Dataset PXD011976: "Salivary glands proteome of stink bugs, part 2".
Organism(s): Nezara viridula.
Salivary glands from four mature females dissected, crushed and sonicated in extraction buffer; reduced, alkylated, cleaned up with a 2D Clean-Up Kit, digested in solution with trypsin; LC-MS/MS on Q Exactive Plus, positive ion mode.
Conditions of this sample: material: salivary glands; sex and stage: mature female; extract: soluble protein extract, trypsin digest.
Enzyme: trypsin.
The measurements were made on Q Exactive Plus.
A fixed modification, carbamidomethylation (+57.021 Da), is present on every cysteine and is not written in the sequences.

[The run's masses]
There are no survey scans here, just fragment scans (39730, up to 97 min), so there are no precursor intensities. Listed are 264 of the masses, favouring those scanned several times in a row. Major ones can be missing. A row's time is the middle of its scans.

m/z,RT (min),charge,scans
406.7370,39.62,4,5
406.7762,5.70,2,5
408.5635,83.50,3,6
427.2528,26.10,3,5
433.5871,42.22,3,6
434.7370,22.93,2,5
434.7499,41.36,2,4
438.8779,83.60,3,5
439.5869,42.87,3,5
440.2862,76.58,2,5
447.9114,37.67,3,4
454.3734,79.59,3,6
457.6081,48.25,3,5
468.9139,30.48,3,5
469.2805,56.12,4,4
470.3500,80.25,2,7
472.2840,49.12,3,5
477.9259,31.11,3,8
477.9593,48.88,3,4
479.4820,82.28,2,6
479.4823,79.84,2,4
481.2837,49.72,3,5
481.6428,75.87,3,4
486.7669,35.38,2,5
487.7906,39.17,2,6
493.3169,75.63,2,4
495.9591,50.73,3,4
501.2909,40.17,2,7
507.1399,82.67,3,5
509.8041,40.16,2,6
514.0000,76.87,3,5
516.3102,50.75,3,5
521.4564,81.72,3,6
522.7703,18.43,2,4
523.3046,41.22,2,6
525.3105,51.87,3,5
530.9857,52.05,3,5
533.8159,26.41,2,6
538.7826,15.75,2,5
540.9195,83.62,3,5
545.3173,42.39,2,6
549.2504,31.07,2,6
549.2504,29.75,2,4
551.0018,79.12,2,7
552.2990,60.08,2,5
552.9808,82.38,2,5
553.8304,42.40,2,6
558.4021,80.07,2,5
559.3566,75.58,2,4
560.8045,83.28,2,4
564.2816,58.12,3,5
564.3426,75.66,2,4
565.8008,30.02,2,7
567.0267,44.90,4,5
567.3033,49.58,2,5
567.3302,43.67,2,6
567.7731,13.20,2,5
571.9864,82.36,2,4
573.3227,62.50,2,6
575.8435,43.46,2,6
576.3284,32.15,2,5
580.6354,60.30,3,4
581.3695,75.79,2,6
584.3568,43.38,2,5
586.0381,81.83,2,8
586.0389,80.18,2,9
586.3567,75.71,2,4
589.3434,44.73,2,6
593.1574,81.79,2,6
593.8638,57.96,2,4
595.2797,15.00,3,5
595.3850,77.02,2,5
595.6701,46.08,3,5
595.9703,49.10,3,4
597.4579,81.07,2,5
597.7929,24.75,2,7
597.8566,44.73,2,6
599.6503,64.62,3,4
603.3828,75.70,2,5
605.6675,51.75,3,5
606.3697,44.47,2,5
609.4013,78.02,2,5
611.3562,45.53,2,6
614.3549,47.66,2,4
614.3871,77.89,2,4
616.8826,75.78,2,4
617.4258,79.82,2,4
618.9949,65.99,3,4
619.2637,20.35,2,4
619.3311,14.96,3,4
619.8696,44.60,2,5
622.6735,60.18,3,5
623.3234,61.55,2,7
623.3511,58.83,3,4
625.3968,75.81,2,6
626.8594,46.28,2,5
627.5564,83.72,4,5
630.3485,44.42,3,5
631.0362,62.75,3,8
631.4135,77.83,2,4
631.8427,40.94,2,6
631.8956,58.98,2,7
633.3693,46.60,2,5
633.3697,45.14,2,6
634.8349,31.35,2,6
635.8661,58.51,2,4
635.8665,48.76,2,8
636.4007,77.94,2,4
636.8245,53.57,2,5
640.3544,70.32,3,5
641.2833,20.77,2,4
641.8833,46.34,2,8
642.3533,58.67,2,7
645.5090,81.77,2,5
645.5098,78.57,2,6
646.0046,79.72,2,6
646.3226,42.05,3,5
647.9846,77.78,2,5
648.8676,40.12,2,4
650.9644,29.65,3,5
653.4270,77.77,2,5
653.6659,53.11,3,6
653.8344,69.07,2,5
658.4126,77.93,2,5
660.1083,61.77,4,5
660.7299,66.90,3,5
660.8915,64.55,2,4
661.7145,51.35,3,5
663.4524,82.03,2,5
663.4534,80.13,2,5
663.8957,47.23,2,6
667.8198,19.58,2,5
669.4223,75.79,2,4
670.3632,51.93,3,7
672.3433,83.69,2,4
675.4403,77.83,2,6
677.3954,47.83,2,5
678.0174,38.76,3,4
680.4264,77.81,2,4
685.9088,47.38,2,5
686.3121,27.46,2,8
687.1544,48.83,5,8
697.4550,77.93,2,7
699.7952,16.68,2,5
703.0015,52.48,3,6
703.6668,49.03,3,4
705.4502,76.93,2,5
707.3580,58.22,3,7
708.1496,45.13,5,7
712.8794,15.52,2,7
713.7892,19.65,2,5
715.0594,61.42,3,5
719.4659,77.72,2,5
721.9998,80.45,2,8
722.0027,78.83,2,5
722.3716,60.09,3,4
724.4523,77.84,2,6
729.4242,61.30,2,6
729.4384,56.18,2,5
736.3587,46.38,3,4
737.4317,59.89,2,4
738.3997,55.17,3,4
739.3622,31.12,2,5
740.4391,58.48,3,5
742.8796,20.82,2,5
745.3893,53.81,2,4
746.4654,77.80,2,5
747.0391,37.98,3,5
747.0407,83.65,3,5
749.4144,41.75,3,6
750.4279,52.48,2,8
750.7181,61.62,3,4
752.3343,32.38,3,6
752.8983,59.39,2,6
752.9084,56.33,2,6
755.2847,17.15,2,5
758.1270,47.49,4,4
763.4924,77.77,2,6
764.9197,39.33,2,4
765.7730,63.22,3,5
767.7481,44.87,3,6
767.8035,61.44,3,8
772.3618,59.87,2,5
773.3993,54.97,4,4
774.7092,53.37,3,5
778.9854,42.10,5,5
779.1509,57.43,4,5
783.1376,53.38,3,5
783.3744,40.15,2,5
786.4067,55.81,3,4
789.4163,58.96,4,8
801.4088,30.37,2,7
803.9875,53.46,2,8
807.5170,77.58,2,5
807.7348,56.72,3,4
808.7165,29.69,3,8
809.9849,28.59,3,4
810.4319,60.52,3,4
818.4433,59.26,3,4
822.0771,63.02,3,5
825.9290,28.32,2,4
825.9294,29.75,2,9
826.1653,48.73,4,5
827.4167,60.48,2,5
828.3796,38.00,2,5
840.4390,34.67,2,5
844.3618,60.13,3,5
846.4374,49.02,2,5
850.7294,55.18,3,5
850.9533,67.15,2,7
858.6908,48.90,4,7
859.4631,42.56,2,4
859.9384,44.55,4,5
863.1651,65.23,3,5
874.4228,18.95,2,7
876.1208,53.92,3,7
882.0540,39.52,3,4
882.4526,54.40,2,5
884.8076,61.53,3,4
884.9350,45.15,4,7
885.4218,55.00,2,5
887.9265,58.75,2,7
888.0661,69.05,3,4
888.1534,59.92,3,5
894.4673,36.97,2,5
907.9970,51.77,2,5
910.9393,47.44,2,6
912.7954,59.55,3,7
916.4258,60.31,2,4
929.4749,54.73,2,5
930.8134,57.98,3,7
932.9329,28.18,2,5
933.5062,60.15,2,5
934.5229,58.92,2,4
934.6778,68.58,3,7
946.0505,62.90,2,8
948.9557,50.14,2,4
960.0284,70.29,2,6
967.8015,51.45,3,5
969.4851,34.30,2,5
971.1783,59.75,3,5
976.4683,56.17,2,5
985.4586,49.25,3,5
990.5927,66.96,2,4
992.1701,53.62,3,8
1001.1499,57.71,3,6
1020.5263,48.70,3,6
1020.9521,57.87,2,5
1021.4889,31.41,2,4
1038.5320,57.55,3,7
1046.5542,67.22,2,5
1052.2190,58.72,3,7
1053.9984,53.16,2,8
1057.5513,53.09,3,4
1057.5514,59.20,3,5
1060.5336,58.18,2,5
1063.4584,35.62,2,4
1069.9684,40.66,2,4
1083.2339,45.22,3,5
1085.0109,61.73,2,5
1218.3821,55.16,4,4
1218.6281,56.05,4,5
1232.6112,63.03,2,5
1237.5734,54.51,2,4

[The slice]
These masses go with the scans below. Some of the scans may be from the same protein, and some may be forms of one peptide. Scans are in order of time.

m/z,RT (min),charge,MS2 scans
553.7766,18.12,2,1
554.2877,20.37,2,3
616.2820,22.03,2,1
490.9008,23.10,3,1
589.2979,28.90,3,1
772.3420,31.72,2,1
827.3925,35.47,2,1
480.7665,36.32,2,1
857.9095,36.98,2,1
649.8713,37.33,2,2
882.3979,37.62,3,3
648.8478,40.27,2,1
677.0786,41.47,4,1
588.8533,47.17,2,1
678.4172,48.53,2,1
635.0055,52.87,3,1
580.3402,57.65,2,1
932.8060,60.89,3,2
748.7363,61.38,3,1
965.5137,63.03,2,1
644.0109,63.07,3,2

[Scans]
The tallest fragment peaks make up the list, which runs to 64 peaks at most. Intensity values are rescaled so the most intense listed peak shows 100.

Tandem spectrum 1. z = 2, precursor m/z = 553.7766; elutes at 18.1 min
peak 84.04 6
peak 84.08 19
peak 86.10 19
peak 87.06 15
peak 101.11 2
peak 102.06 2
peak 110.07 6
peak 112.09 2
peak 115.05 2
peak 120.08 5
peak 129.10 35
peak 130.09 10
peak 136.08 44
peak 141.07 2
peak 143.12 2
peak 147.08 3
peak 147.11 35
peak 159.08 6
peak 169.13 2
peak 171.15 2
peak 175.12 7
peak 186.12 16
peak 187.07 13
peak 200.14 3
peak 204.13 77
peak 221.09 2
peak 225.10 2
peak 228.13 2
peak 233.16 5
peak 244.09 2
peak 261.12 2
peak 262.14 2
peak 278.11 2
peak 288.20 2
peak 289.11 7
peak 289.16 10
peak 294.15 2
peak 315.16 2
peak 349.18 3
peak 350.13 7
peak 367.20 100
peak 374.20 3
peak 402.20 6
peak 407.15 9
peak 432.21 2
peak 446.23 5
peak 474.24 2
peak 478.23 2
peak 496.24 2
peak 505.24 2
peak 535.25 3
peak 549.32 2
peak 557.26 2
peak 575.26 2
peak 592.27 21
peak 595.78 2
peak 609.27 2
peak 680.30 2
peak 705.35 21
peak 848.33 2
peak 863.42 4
Candidate: SSNLLSTDNR 70%; alternatively something else 30%
Protein: PDZ domain-containing protein (NEZAVI_LOCUS9625, A0A9P0HE62), if the peptide is right
Annotated peaks: 86.10 = imm(L/I); 87.06 = imm(N); 112.09 = imm(R-NH3); 147.08 = a2; 175.12 = y1; 261.12 = a3; 289.11 = b3; 289.16 = y2; 374.20 = a4; 402.20 = b4; 505.24 = y4; 592.27 = y5; 705.35 = y6

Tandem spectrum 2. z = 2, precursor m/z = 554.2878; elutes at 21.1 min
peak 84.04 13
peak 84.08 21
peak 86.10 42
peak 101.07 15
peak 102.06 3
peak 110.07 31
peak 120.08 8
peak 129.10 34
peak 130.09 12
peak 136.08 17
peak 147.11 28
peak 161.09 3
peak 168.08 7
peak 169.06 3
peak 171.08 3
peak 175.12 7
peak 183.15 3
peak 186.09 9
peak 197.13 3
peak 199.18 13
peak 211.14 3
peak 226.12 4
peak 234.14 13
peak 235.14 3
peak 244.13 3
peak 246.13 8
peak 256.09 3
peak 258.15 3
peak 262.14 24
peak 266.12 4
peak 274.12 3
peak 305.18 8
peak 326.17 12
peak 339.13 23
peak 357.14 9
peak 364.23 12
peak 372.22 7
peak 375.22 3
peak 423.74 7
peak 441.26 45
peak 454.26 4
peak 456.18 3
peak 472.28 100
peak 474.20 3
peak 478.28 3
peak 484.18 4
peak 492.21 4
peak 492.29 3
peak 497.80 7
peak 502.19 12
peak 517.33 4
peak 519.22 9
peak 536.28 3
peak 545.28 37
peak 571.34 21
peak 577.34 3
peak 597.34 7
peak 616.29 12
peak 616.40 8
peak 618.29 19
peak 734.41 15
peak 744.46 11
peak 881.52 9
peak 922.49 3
Candidate: QGSTYVPLDK 99%
Protein: Very long-chain fatty acid transport protein (NEZAVI_LOCUS2206, A0A9P0H355)
Annotated peaks: 84.04 = imm(Q-NH3); 84.08 = imm(K-NH3); 86.10 = imm(L/I); 101.07 = a1; 129.10 = y1-H2O; 130.09 = y1-NH3; 136.08 = imm(Y); 147.11 = y1; 168.08 = b2-H2O; 169.06 = b2-NH3; 183.15 = int(PL-CO); 186.09 = b2; 197.13 = int(VP); 211.14 = int(PL); 244.13 = y2-H2O; 256.09 = b3-NH3; 262.14 = y2; 326.17 = int(PLD); 357.14 = b4-NH3; 375.22 = y3; 454.26 = y4-H2O; 472.28 = y4; 519.22 = b5-H2O; 545.28 = p-H2O^2; 571.34 = y5; 618.29 = b6-H2O; 734.41 = y6; 922.49 = y8
Probably co-isolated: LLHQVLVASK, charge 2, m/z 554.35; its peaks: 234.14 = y2; 305.18 = y3; 364.23 = b3; 492.29 = b4; 517.33 = y5; 616.40 = y6; 744.46 = y7; 881.52 = y8

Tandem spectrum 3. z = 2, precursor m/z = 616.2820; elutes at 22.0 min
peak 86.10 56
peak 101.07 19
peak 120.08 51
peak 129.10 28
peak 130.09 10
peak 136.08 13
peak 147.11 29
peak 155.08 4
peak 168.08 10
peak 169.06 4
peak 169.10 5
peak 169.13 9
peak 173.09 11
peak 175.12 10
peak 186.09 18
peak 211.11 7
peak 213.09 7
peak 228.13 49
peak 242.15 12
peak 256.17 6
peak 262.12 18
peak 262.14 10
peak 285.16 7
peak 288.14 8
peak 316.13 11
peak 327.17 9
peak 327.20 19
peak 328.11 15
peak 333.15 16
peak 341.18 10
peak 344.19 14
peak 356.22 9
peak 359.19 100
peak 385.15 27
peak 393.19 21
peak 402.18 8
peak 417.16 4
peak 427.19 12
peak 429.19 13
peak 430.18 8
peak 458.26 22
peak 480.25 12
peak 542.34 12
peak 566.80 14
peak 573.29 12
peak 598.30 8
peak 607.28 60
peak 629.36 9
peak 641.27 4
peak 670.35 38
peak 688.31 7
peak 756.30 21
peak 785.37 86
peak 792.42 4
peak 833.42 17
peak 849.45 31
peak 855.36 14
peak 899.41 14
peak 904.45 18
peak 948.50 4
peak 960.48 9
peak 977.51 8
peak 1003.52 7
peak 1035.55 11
Candidate: QGFNPDDVPDK 99%
Protein: Very long-chain fatty acid transport protein (NEZAVI_LOCUS2206, A0A9P0H355)
Annotated peaks: 101.07 = a1; 120.08 = imm(F); 129.10 = y1-H2O; 130.09 = y1-NH3; 147.11 = y1; 168.08 = b2-H2O; 169.06 = b2-NH3; 186.09 = b2; 213.09 = int(PD); 262.14 = y2; 316.13 = b3-NH3; 328.11 = int(PDD); 333.15 = b3; 341.18 = y3-H2O; 359.19 = y3; 393.19 = y7^2; 429.19 = b4-H2O; 430.18 = b4-NH3; 458.26 = y4; 573.29 = y5; 607.28 = p-H2O^2; 641.27 = b6-H2O; 688.31 = y6; 756.30 = b7-H2O; 785.37 = y7; 855.36 = b8-H2O; 899.41 = y8

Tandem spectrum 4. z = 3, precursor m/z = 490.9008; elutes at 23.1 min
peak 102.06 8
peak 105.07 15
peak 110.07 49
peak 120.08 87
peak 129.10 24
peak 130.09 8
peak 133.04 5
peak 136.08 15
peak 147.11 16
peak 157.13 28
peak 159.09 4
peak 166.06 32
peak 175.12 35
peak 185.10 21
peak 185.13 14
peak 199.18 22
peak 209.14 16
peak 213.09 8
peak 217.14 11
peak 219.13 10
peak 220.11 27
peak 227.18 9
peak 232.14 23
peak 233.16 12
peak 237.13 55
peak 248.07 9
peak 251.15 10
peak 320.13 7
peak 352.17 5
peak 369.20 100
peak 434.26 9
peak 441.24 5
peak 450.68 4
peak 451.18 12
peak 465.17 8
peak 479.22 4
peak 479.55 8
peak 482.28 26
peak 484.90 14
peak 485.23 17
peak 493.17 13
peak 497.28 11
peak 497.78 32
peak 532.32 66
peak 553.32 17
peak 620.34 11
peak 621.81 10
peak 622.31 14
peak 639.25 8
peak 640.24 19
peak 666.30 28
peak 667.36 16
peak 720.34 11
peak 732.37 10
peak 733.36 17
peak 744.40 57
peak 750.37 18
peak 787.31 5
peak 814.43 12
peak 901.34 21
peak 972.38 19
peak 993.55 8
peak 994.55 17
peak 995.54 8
Candidate: QEDHFFNAIHGR 99%
Protein: CYTH domain-containing protein (NEZAVI_LOCUS13029, A0A9P0HML7)
Annotated peaks: 102.06 = imm(E); 110.07 = imm(H); 120.08 = imm(F); 157.13 = int(AI-CO); 175.12 = y1; 185.10 = y3^2; 185.13 = int(AI); 232.14 = y2; 251.15 = int(IH); 320.13 = b5-H2O^2; 352.17 = y3-NH3; 369.20 = y3; 450.68 = b7-H2O^2; 451.18 = b7-NH3^2; 482.28 = y4; 484.90 = p-H2O^3; 485.23 = p-NH3^3; 493.17 = b4-NH3; 553.32 = y5; 639.25 = b5-H2O; 640.24 = b5-NH3; 667.36 = y6; 787.31 = b6-NH3; 814.43 = y7; 901.34 = b7-NH3; 972.38 = b8-NH3

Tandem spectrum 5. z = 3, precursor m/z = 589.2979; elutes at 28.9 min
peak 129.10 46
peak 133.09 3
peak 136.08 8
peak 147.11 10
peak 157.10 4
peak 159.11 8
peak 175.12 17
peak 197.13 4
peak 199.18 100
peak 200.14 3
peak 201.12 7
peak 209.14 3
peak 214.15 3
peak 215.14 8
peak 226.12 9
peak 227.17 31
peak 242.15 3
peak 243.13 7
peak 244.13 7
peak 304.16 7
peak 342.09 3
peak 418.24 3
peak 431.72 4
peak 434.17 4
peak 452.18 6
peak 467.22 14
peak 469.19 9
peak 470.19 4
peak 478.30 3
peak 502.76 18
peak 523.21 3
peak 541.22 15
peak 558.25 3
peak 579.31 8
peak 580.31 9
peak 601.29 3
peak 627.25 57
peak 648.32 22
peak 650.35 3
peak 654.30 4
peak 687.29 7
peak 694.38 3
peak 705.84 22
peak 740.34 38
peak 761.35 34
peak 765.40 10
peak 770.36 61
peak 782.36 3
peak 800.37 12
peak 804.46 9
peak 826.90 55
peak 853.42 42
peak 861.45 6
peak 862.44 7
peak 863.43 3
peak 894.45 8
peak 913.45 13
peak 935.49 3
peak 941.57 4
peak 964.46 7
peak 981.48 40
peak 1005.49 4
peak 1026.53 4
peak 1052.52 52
Candidate: ILEDDKAQLICYER 99%
Protein: CYTH domain-containing protein (NEZAVI_LOCUS13029, A0A9P0HML7)
Annotated peaks: 136.08 = imm(Y); 175.12 = y1; 199.18 = a2; 200.14 = int(KA); 214.15 = int(QL-CO); 215.14 = int(LE-CO); 227.17 = b2; 242.15 = int(QL); 243.13 = int(LE); 244.13 = int(DK); 304.16 = y2; 467.22 = y3; 627.25 = y4; 648.32 = y10^2; 705.84 = y11^2; 740.34 = y5; 761.35 = y12-H2O^2; 770.36 = y12^2; 826.90 = y13^2; 853.42 = y6; 913.45 = b8; 981.48 = y7; 1026.53 = b9; 1052.52 = y8

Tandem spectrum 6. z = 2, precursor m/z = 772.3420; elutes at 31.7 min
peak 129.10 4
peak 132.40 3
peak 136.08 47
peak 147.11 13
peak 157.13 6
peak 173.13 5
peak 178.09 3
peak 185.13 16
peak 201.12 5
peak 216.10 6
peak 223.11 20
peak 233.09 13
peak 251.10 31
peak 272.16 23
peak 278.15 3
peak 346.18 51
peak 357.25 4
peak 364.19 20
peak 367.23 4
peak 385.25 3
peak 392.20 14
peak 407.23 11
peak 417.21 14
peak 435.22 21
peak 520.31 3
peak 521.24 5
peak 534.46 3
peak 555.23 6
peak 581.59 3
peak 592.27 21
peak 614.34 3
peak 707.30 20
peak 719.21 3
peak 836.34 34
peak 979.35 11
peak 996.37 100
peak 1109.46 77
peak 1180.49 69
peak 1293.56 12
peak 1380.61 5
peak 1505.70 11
Candidate: YSIALCEDAENMK 99%
Protein: CYTH domain-containing protein (NEZAVI_LOCUS13029, A0A9P0HML7)
Annotated peaks: 129.10 = y1-H2O; 136.08 = imm(Y); 147.11 = y1; 157.13 = int(IA-CO); 173.13 = int(SI-CO); 185.13 = int(IA); 201.12 = int(SI); 223.11 = a2; 233.09 = b2-H2O; 251.10 = b2; 272.16 = int(SIA); 278.15 = y2; 346.18 = b3-H2O; 364.19 = b3; 385.25 = int(SIAL); 392.20 = y3; 407.23 = a4; 417.21 = b4-H2O; 435.22 = b4; 521.24 = y4; 555.23 = y9^2; 592.27 = y5; 707.30 = y6; 836.34 = y7; 979.35 = y8-NH3; 996.37 = y8; 1109.46 = y9; 1180.49 = y10; 1380.61 = y12

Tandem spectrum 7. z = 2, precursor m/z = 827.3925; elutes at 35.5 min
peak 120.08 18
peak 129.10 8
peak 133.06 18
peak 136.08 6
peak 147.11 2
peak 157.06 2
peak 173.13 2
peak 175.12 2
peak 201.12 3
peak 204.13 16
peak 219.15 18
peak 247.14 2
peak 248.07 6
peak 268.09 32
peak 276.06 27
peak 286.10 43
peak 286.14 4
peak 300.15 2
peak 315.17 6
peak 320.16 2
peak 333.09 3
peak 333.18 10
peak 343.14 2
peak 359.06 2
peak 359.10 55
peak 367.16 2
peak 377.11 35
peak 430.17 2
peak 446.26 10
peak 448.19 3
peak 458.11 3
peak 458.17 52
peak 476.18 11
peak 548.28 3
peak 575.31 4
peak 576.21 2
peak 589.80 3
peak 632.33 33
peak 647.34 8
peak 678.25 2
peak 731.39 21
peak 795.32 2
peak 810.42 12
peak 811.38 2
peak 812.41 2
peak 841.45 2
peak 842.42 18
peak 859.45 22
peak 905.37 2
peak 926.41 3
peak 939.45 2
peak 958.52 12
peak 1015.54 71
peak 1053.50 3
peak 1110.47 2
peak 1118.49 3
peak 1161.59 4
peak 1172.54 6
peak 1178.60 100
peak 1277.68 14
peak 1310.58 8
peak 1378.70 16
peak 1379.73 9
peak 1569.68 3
Candidate: DCTVYGVQVGELEGK 99%
Protein: Very long-chain fatty acid transport protein (NEZAVI_LOCUS2206, A0A9P0H355)
Annotated peaks: 129.10 = y1-H2O; 136.08 = imm(Y); 147.11 = y1; 173.13 = int(TV-CO); 201.12 = int(TV); 204.13 = y2; 248.07 = a2; 276.06 = b2; 300.15 = int(GEL); 315.17 = y3-H2O; 320.16 = int(VYG); 333.18 = y3; 359.10 = b3-H2O; 377.11 = b3; 446.26 = y4; 448.19 = a4; 458.17 = b4-H2O; 476.18 = b4; 575.31 = y5; 589.80 = y11^2; 632.33 = y6; 678.25 = b6-H2O; 731.39 = y7; 795.32 = b7; 841.45 = y8-H2O; 842.42 = y8-NH3; 859.45 = y8; 958.52 = y9; 1015.54 = y10; 1161.59 = y11-NH3; 1178.60 = y11; 1277.68 = y12
Probably co-isolated: FVDGLMIHSGDPCNEYVNSATR, charge 3, m/z 828.04; its peaks: 175.12 = y1; 247.14 = b2; 548.28 = y5; 647.34 = y6; 939.45 = y8; 1053.50 = y9; 1172.54 = b11; 1310.58 = y11

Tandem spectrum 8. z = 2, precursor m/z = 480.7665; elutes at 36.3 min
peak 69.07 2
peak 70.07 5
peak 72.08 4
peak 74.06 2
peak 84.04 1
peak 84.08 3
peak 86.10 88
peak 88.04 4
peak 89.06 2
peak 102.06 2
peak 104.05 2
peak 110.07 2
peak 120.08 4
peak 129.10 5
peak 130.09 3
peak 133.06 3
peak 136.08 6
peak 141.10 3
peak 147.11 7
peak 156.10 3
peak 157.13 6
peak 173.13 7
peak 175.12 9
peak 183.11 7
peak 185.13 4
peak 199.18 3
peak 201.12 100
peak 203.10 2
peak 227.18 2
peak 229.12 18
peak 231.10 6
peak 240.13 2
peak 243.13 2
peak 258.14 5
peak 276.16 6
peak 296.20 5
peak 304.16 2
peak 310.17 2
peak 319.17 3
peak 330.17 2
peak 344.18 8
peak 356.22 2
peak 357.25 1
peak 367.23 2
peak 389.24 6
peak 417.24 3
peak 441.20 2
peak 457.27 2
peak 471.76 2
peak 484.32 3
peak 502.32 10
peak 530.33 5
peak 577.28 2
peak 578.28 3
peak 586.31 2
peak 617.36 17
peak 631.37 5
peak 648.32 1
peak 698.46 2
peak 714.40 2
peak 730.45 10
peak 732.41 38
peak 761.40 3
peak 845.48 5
Candidate: DITELLEK 99%
Protein: CYTH domain-containing protein (NEZAVI_LOCUS13029, A0A9P0HML7)
Annotated peaks: 74.06 = imm(T); 84.04 = imm(E-H2O); 84.08 = imm(K-NH3); 86.10 = imm(L/I); 88.04 = a1; 102.06 = imm(E); 129.10 = y1-H2O; 130.09 = y1-NH3; 147.11 = y1; 199.18 = int(LL-CO); 201.12 = a2; 203.10 = int(TE-CO); 227.18 = int(LL); 229.12 = b2; 231.10 = int(TE); 243.13 = int(EL); 258.14 = y2-H2O; 276.16 = y2; 330.17 = b3; 344.18 = int(ITE); 356.22 = int(ELL); 389.24 = y3; 441.20 = b4-H2O; 457.27 = int(ITEL); 471.76 = p-H2O^2; 502.32 = y4; 631.37 = y5; 714.40 = y6-H2O; 732.41 = y6

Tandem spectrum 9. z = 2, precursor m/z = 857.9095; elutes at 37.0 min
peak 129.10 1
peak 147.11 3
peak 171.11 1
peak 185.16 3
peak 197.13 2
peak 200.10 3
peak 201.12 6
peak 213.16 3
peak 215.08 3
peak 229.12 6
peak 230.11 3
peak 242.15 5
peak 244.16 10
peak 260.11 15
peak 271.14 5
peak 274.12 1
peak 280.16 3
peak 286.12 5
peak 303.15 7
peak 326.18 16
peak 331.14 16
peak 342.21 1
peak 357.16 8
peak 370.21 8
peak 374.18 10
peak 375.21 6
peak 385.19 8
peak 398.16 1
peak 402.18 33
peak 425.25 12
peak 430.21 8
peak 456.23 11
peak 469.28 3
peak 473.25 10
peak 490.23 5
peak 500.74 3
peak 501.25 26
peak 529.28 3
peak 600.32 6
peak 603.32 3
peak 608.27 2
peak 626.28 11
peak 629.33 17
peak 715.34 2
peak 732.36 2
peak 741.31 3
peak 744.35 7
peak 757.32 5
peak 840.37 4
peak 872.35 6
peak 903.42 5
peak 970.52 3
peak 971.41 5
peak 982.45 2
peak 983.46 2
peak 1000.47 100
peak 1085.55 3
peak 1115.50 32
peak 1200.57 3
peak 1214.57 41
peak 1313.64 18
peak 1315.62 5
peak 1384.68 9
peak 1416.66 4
Candidate: AGMAAVVDPGNELDMPK 99%
Protein: Very long-chain fatty acid transport protein (NEZAVI_LOCUS2206, A0A9P0H355)
Annotated peaks: 129.10 = y1-H2O; 147.11 = y1; 171.11 = int(AV); 242.15 = int(AAV); 244.16 = y2; 260.11 = b3; 274.12 = int(MAA); 303.15 = a4; 331.14 = b4; 374.18 = a5; 375.21 = y3; 398.16 = int(PGNE); 402.18 = b5; 473.25 = a6; 490.23 = y4; 500.74 = y9^2; 501.25 = b6; 600.32 = b7; 603.32 = y5; 626.28 = int(PGNELD); 715.34 = b8; 732.36 = y6; 903.42 = y8; 983.46 = b11; 1000.47 = y9; 1115.50 = y10; 1214.57 = y11; 1313.64 = y12; 1384.68 = y13
Probably co-isolated: DLATDDDIIDPVEER, charge 2, m/z 858.40; its peaks: 229.12 = b2; 629.33 = y5; 744.35 = y6; 970.52 = y8; 1085.55 = y9; 1200.57 = y10

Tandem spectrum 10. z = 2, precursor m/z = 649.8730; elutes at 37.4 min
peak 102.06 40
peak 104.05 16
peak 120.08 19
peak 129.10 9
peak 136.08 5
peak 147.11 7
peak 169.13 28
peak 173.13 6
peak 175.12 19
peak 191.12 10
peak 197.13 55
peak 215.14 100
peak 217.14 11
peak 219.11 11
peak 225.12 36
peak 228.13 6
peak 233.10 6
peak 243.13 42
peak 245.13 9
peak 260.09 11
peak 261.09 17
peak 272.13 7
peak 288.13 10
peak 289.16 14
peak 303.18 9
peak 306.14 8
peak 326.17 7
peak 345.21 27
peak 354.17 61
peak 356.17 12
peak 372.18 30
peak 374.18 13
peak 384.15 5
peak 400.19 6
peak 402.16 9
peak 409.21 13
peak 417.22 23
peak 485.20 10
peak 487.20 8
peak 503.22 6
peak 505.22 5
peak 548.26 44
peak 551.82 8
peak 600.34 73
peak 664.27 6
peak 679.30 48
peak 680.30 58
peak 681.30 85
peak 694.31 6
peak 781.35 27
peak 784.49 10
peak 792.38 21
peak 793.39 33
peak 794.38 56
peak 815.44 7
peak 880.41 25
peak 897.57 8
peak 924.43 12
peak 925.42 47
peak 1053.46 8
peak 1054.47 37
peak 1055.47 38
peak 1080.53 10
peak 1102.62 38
Candidate: unidentified

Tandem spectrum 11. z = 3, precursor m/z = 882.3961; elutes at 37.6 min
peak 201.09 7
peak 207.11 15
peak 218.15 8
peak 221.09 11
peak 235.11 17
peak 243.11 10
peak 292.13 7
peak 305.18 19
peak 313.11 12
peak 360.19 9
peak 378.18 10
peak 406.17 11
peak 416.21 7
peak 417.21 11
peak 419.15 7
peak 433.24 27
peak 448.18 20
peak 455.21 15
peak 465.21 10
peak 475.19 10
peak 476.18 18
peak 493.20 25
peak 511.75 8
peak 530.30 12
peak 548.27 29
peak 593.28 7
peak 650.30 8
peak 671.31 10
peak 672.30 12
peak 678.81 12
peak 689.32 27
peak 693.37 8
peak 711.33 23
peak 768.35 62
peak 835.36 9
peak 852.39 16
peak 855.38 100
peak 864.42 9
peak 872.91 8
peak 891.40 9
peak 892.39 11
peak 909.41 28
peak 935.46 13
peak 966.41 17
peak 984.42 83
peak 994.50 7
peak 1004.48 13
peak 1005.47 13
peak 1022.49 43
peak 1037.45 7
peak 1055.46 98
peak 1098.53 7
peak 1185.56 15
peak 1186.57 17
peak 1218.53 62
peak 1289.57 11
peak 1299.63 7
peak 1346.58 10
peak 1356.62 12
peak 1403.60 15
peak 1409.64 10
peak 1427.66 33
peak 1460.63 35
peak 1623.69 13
Candidate: unknown

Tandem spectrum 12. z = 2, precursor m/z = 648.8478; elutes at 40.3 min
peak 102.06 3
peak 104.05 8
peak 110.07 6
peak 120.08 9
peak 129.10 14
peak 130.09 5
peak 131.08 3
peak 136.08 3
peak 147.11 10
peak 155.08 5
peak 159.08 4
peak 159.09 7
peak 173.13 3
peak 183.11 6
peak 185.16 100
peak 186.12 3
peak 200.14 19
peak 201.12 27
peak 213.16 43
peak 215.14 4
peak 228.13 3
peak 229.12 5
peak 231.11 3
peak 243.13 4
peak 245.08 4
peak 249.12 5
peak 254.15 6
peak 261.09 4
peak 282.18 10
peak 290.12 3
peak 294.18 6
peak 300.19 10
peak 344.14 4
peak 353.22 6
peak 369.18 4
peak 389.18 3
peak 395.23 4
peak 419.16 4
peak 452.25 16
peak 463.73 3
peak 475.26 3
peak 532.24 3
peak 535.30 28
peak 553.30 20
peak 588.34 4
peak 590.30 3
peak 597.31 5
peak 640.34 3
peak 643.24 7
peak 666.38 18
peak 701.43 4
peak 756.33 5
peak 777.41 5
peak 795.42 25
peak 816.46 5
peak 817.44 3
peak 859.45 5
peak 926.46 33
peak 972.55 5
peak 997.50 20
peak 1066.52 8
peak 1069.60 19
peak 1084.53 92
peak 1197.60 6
Candidate: VLSAMELTGTFK 99%
Protein: Very long-chain fatty acid transport protein (NEZAVI_LOCUS2206, A0A9P0H355)
Annotated peaks: 102.06 = imm(E); 104.05 = imm(M); 120.08 = imm(F); 129.10 = y1-H2O; 130.09 = y1-NH3; 131.08 = int(SA-CO); 147.11 = y1; 159.08 = int(SA); 173.13 = int(LS-CO); 183.11 = int(LS-H2O); 185.16 = a2; 201.12 = int(LS); 213.16 = b2; 215.14 = int(LT); 231.11 = int(TF-H2O); 243.13 = int(EL); 249.12 = int(TF); 261.09 = int(ME); 282.18 = b3-H2O; 290.12 = int(SAM); 294.18 = y2; 300.19 = b3; 353.22 = b4-H2O; 395.23 = y3; 419.16 = int(SAME); 452.25 = y4; 463.73 = y8^2; 553.30 = y5; 590.30 = y11-H2O^2; 640.34 = p-NH3^2; 666.38 = y6; 777.41 = y7-H2O; 795.42 = y7; 926.46 = y8; 997.50 = y9; 1066.52 = y10-H2O; 1084.53 = y10
Probably co-isolated: NIPGVDLINVSR, charge 2, m/z 648.87; its peaks: 228.13 = b2; 475.26 = y4; 588.34 = y5; 701.43 = y6; 816.46 = y7; 972.55 = y9; 1069.60 = y10

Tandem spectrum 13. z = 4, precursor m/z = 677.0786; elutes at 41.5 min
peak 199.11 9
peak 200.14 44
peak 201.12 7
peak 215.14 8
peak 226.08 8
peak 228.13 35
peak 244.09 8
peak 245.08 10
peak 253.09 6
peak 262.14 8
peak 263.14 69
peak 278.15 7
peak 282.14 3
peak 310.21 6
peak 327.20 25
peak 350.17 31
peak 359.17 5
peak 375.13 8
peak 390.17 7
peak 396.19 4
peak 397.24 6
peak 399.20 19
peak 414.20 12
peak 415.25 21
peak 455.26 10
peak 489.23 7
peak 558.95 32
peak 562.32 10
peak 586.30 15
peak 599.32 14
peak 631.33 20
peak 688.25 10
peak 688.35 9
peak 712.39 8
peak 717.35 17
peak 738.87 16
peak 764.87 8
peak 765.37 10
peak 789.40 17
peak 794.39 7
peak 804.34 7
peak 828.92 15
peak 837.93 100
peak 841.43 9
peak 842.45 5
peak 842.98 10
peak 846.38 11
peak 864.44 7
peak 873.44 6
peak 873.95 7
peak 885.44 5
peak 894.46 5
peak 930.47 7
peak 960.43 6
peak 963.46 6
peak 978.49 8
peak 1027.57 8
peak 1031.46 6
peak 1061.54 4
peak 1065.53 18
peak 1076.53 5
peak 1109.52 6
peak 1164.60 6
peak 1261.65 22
Candidate: NLVQMMENAPTTNPVSHEISIHDK 99%
Protein: Very long-chain fatty acid transport protein (NEZAVI_LOCUS2206, A0A9P0H355)
Annotated peaks: 199.11 = int(PT); 200.14 = a2; 201.12 = int(IS); 226.08 = int(EN-H2O); 228.13 = b2; 244.09 = int(EN); 253.09 = int(HD); 262.14 = y2; 327.20 = b3; 359.17 = int(VQM); 375.13 = int(MEN); 399.20 = y3; 414.20 = int(PTTN); 455.26 = b4; 558.95 = y15^3; 586.30 = b5; 599.32 = y5; 631.33 = y11^2; 688.35 = y12^2; 712.39 = y6; 717.35 = b6; 738.87 = y13^2; 789.40 = y14^2; 828.92 = y15-H2O^2; 837.93 = y15^2; 841.43 = y7; 846.38 = b7; 864.44 = y23^3; 873.44 = y16^2; 873.95 = y16^2 isotope; 930.47 = y17^2; 960.43 = b8; 978.49 = y8; 1031.46 = b9; 1065.53 = y9; 1164.60 = y10; 1261.65 = y11

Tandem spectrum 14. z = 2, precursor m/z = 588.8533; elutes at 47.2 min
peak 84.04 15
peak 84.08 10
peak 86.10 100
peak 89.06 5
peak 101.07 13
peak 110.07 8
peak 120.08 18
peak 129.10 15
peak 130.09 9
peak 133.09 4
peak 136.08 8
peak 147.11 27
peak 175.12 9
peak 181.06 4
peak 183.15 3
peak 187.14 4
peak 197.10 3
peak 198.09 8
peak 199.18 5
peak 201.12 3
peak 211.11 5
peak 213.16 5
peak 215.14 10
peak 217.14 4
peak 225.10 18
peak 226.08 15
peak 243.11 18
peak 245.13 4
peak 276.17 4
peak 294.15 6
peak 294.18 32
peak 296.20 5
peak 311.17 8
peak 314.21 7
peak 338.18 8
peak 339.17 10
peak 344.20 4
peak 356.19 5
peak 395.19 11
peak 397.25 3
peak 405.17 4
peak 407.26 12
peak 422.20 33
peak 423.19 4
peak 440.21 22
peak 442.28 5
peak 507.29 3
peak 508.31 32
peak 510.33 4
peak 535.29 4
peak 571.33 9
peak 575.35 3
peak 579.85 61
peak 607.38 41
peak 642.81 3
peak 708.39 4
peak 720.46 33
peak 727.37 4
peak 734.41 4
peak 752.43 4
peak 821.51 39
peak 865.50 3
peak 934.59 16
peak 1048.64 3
Candidate: QNLTIVTLFK 99%
Protein: Very long-chain fatty acid transport protein (NEZAVI_LOCUS2206, A0A9P0H355)
Annotated peaks: 84.04 = imm(Q-NH3); 84.08 = imm(K-NH3); 86.10 = imm(L/I); 101.07 = a1; 120.08 = imm(F); 129.10 = y1-H2O; 130.09 = y1-NH3; 147.11 = y1; 187.14 = int(LT-CO); 201.12 = int(VT); 213.16 = int(IV); 215.14 = int(LT); 225.10 = b2-H2O; 226.08 = b2-NH3; 243.11 = b2; 276.17 = y2-H2O; 294.18 = y2; 296.20 = int(TIV-H2O); 314.21 = int(TIV); 338.18 = b3-H2O; 339.17 = b3-NH3; 356.19 = b3; 407.26 = y3; 440.21 = b4-NH3; 508.31 = y4; 579.85 = p-H2O^2; 607.38 = y5; 720.46 = y6; 752.43 = b7-H2O; 821.51 = y7; 934.59 = y8; 1048.64 = y9

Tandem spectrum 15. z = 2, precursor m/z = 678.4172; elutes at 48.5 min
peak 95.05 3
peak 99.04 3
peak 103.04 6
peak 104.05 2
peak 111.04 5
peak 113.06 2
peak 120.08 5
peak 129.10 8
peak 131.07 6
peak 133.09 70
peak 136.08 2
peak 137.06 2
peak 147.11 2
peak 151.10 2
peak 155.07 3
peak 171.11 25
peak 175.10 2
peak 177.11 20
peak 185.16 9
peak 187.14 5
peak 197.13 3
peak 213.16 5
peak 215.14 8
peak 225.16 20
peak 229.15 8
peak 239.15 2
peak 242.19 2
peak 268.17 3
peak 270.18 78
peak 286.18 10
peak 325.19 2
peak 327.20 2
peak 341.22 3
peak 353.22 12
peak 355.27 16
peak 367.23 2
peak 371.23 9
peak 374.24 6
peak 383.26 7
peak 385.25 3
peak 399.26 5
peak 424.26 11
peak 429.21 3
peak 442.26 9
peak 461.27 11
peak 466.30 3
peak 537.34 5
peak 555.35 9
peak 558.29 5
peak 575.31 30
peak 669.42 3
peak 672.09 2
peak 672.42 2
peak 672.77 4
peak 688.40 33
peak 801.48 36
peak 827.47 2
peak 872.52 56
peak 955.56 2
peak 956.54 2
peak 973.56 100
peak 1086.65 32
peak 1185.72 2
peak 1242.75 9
Candidate: IGVITALINSNLK 99%
Protein: Very long-chain fatty acid transport protein (NEZAVI_LOCUS2206, A0A9P0H355)
Annotated peaks: 129.10 = y1-H2O; 147.11 = y1; 171.11 = b2; 185.16 = int(VI-CO); 187.14 = int(IT-CO); 197.13 = int(IT-H2O); 213.16 = int(VI); 215.14 = int(IT); 242.19 = a3; 268.17 = int(ITA-H2O); 270.18 = b3; 286.18 = int(ITA); 341.22 = int(LIN); 355.27 = a4; 371.23 = int(GVIT); 374.24 = y3; 383.26 = b4; 385.25 = int(VITA); 399.26 = int(ITAL); 429.21 = int(INSN); 461.27 = y4; 466.30 = b5-H2O; 537.34 = b6-H2O; 555.35 = b6; 558.29 = y5-NH3; 575.31 = y5; 688.40 = y6; 801.48 = y7; 872.52 = y8; 955.56 = y9-H2O; 956.54 = y9-NH3; 973.56 = y9; 1086.65 = y10; 1185.72 = y11

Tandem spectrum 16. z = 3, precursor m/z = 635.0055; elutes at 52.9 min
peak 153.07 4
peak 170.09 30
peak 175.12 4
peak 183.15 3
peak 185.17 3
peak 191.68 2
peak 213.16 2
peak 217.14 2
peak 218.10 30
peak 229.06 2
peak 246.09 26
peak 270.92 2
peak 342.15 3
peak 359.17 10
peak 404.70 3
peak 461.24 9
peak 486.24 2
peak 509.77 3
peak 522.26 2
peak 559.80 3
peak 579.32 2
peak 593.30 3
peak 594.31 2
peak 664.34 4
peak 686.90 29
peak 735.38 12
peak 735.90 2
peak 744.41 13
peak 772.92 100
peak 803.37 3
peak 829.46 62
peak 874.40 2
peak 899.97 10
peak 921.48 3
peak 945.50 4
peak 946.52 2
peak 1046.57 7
Candidate: NMIGN[+0.9840]GLRPAIWSAFVR 90%
Protein: Very long-chain fatty acid transport protein (NEZAVI_LOCUS2206, A0A9P0H355)
Annotated peaks: 175.12 = y1; 218.10 = a2; 229.06 = b2-NH3; 246.09 = b2; 342.15 = b3-NH3; 359.17 = b3; 579.32 = y5; 686.90 = y12^2; 744.41 = y13^2; 772.92 = y14^2; 829.46 = y15^2; 1046.57 = y9

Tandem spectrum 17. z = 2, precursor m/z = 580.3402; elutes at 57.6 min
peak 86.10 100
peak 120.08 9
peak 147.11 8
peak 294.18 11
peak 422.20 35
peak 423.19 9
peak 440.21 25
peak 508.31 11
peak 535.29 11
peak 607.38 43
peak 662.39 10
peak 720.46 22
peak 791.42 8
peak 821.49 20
Compared with scan 14, the neutral mass is about 17.03 Da lighter. The peaks in common include scan 14's y1, y2, y4, y5 and y6.
Candidate: [-17.0265]-QNLTIVTLFK 99%
Protein: Very long-chain fatty acid transport protein (NEZAVI_LOCUS2206, A0A9P0H355)
Annotated peaks: 86.10 = imm(L/I); 120.08 = imm(F); 147.11 = y1; 294.18 = y2; 422.20 = b4-H2O; 440.21 = b4; 508.31 = y4; 535.29 = b5-H2O; 607.38 = y5; 720.46 = y6

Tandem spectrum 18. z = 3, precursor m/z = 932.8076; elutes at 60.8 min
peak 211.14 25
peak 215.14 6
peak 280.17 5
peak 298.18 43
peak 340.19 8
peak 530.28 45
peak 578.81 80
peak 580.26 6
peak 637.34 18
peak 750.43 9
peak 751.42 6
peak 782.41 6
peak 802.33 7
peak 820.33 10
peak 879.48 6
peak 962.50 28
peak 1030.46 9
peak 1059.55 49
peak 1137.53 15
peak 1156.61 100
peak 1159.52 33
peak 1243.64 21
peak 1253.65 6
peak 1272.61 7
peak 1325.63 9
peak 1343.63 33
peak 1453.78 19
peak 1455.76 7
Candidate: LEN[+0.9840]GEFEPLEIAPLSPPPDLPYVMK 80%; alternatively something else 20%
Protein: Elongin-B (NEZAVI_LOCUS8607, A0A9P0HBV6), if the peptide is right
Annotated peaks: 211.14 = int(PL); 215.14 = a2; 280.17 = int(PLS-H2O); 298.18 = int(PLS); 340.19 = int(EPL); 530.28 = y9^2; 578.81 = y10^2; 637.34 = y5; 750.43 = y6; 802.33 = b7-H2O; 820.33 = b7; 962.50 = y8; 1030.46 = b9; 1059.55 = y9; 1156.61 = y10; 1159.52 = b10; 1243.64 = y11; 1272.61 = b11; 1325.63 = b12-H2O; 1343.63 = b12; 1453.78 = y13

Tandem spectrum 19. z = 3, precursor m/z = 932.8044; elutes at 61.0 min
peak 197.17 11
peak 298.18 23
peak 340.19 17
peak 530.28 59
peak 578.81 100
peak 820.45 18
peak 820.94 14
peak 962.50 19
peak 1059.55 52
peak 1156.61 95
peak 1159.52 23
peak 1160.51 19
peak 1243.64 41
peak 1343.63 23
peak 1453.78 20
Candidate: LEN[+0.9840]GEFEPLEIAPLSPPPDLPYVMK 90%
Protein: Elongin-B (NEZAVI_LOCUS8607, A0A9P0HBV6)
Annotated peaks: 298.18 = int(PLS); 340.19 = int(EPL); 530.28 = y9^2; 578.81 = y10^2; 962.50 = y8; 1059.55 = y9; 1156.61 = y10; 1159.52 = b10; 1243.64 = y11; 1343.63 = b12; 1453.78 = y13

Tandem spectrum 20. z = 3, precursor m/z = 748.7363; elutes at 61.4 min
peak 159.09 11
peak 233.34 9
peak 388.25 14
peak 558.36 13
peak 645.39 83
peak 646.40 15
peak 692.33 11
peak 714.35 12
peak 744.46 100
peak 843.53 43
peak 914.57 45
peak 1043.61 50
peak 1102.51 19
Candidate: WKGENVATSEVEAVVSAVAGLK 90%
Protein: Very long-chain fatty acid transport protein (NEZAVI_LOCUS2206, A0A9P0H355)
Annotated peaks: 159.09 = imm(W); 388.25 = y4; 558.36 = y6; 645.39 = y7; 692.33 = b13-H2O^2; 714.35 = b6; 744.46 = y8; 843.53 = y9; 914.57 = y10; 1043.61 = y11; 1102.51 = b10

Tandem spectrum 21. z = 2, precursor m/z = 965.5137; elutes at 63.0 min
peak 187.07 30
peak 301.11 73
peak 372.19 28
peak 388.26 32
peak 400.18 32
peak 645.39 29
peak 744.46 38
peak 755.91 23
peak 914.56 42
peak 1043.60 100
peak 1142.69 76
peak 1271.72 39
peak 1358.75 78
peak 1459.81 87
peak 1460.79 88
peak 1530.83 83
Against scan 20, the neutral mass is about 314.17 Da lighter. Shared peaks include scan 20's y4, y7, y8, y10 and y11. Shifted by that mass: scan 20's b6 to 400.18 (b4 here).
Candidate: GENVATSEVEAVVSAVAGLK 99%
Protein: Very long-chain fatty acid transport protein (NEZAVI_LOCUS2206, A0A9P0H355)
Annotated peaks: 187.07 = b2; 301.11 = b3; 372.19 = a4; 388.26 = y4; 400.18 = b4; 645.39 = y7; 744.46 = y8; 914.56 = y10; 1043.60 = y11; 1142.69 = y12; 1271.72 = y13; 1358.75 = y14; 1459.81 = y15; 1530.83 = y16

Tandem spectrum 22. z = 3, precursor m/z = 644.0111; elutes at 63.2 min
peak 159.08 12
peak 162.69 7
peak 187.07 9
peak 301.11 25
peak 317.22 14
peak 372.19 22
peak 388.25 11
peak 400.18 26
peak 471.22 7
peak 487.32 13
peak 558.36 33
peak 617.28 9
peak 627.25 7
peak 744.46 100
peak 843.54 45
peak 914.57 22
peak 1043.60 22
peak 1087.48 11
The same neutral mass as scan 21, in a different charge state and at about the same time. The peaks in common include that scan's b2, b3, b4, y4, y8, y10 and y11.
Candidate: GENVATSEVEAVVSAVAGLK 99%
Protein: Very long-chain fatty acid transport protein (NEZAVI_LOCUS2206, A0A9P0H355)
Annotated peaks: 159.08 = a2; 187.07 = b2; 301.11 = b3; 317.22 = y3; 372.19 = a4; 388.25 = y4; 400.18 = b4; 471.22 = b5; 487.32 = y5; 558.36 = y6; 744.46 = y8; 843.54 = y9; 914.57 = y10; 1043.60 = y11; 1087.48 = b11

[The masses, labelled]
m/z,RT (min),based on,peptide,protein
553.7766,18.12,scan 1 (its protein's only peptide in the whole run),SSNLLSTDNR (uncertain),"PDZ domain-containing protein (A0A9P0HE62), if the peptide is right (rests on one peptide)"
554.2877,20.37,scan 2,QGSTYVPLDK,Very long-chain fatty acid transport protein (A0A9P0H355)
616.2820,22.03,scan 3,QGFNPDDVPDK,Very long-chain fatty acid transport protein (A0A9P0H355)
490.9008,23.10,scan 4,QEDHFFNAIHGR,CYTH domain-containing protein (A0A9P0HML7)
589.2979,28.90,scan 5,ILEDDKAQLICYER,CYTH domain-containing protein (A0A9P0HML7)
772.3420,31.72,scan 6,YSIALCEDAENMK,CYTH domain-containing protein (A0A9P0HML7)
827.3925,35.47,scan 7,DCTVYGVQVGELEGK,Very long-chain fatty acid transport protein (A0A9P0H355)
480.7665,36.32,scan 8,DITELLEK,CYTH domain-containing protein (A0A9P0HML7)
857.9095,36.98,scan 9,AGMAAVVDPGNELDMPK,Very long-chain fatty acid transport protein (A0A9P0H355)
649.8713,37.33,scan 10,unlabelled,-
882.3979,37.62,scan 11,unlabelled,-
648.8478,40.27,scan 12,VLSAMELTGTFK,Very long-chain fatty acid transport protein (A0A9P0H355)
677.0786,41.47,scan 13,NLVQMMENAPTTNPVSHEISIHDK,Very long-chain fatty acid transport protein (A0A9P0H355)
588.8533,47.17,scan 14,QNLTIVTLFK,Very long-chain fatty acid transport protein (A0A9P0H355)
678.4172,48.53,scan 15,IGVITALINSNLK,Very long-chain fatty acid transport protein (A0A9P0H355)
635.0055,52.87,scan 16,NMIGN[+0.9840]GLRPAIWSAFVR,Very long-chain fatty acid transport protein (A0A9P0H355)
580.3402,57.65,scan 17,[-17.0265]-QNLTIVTLFK,Very long-chain fatty acid transport protein (A0A9P0H355)
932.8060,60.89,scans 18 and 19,LEN[+0.9840]GEFEPLEIAPLSPPPDLPYVMK,Elongin-B (A0A9P0HBV6)
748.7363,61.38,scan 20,WKGENVATSEVEAVVSAVAGLK,Very long-chain fatty acid transport protein (A0A9P0H355)
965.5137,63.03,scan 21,GENVATSEVEAVVSAVAGLK,Very long-chain fatty acid transport protein (A0A9P0H355)
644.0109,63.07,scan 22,GENVATSEVEAVVSAVAGLK,Very long-chain fatty acid transport protein (A0A9P0H355)

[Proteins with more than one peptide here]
- Scans 2, 3, 7, 9, 12, 13, 14, 15, 16, 17, 20, 21 and 22: 11 peptides of Very long-chain fatty acid transport protein (NEZAVI_LOCUS2206, A0A9P0H355). These scans cover residues 71-80, 146-158, 208-231, 348-364, 503-556, 576-587, 596-606 and 611-620 of its 633 residues.
- Scans 4, 5, 6 and 8: 4 peptides of CYTH domain-containing protein (NEZAVI_LOCUS13029, A0A9P0HML7). These scans cover residues 16-23, 37-48, 53-66 and 77-89 of its 175 residues.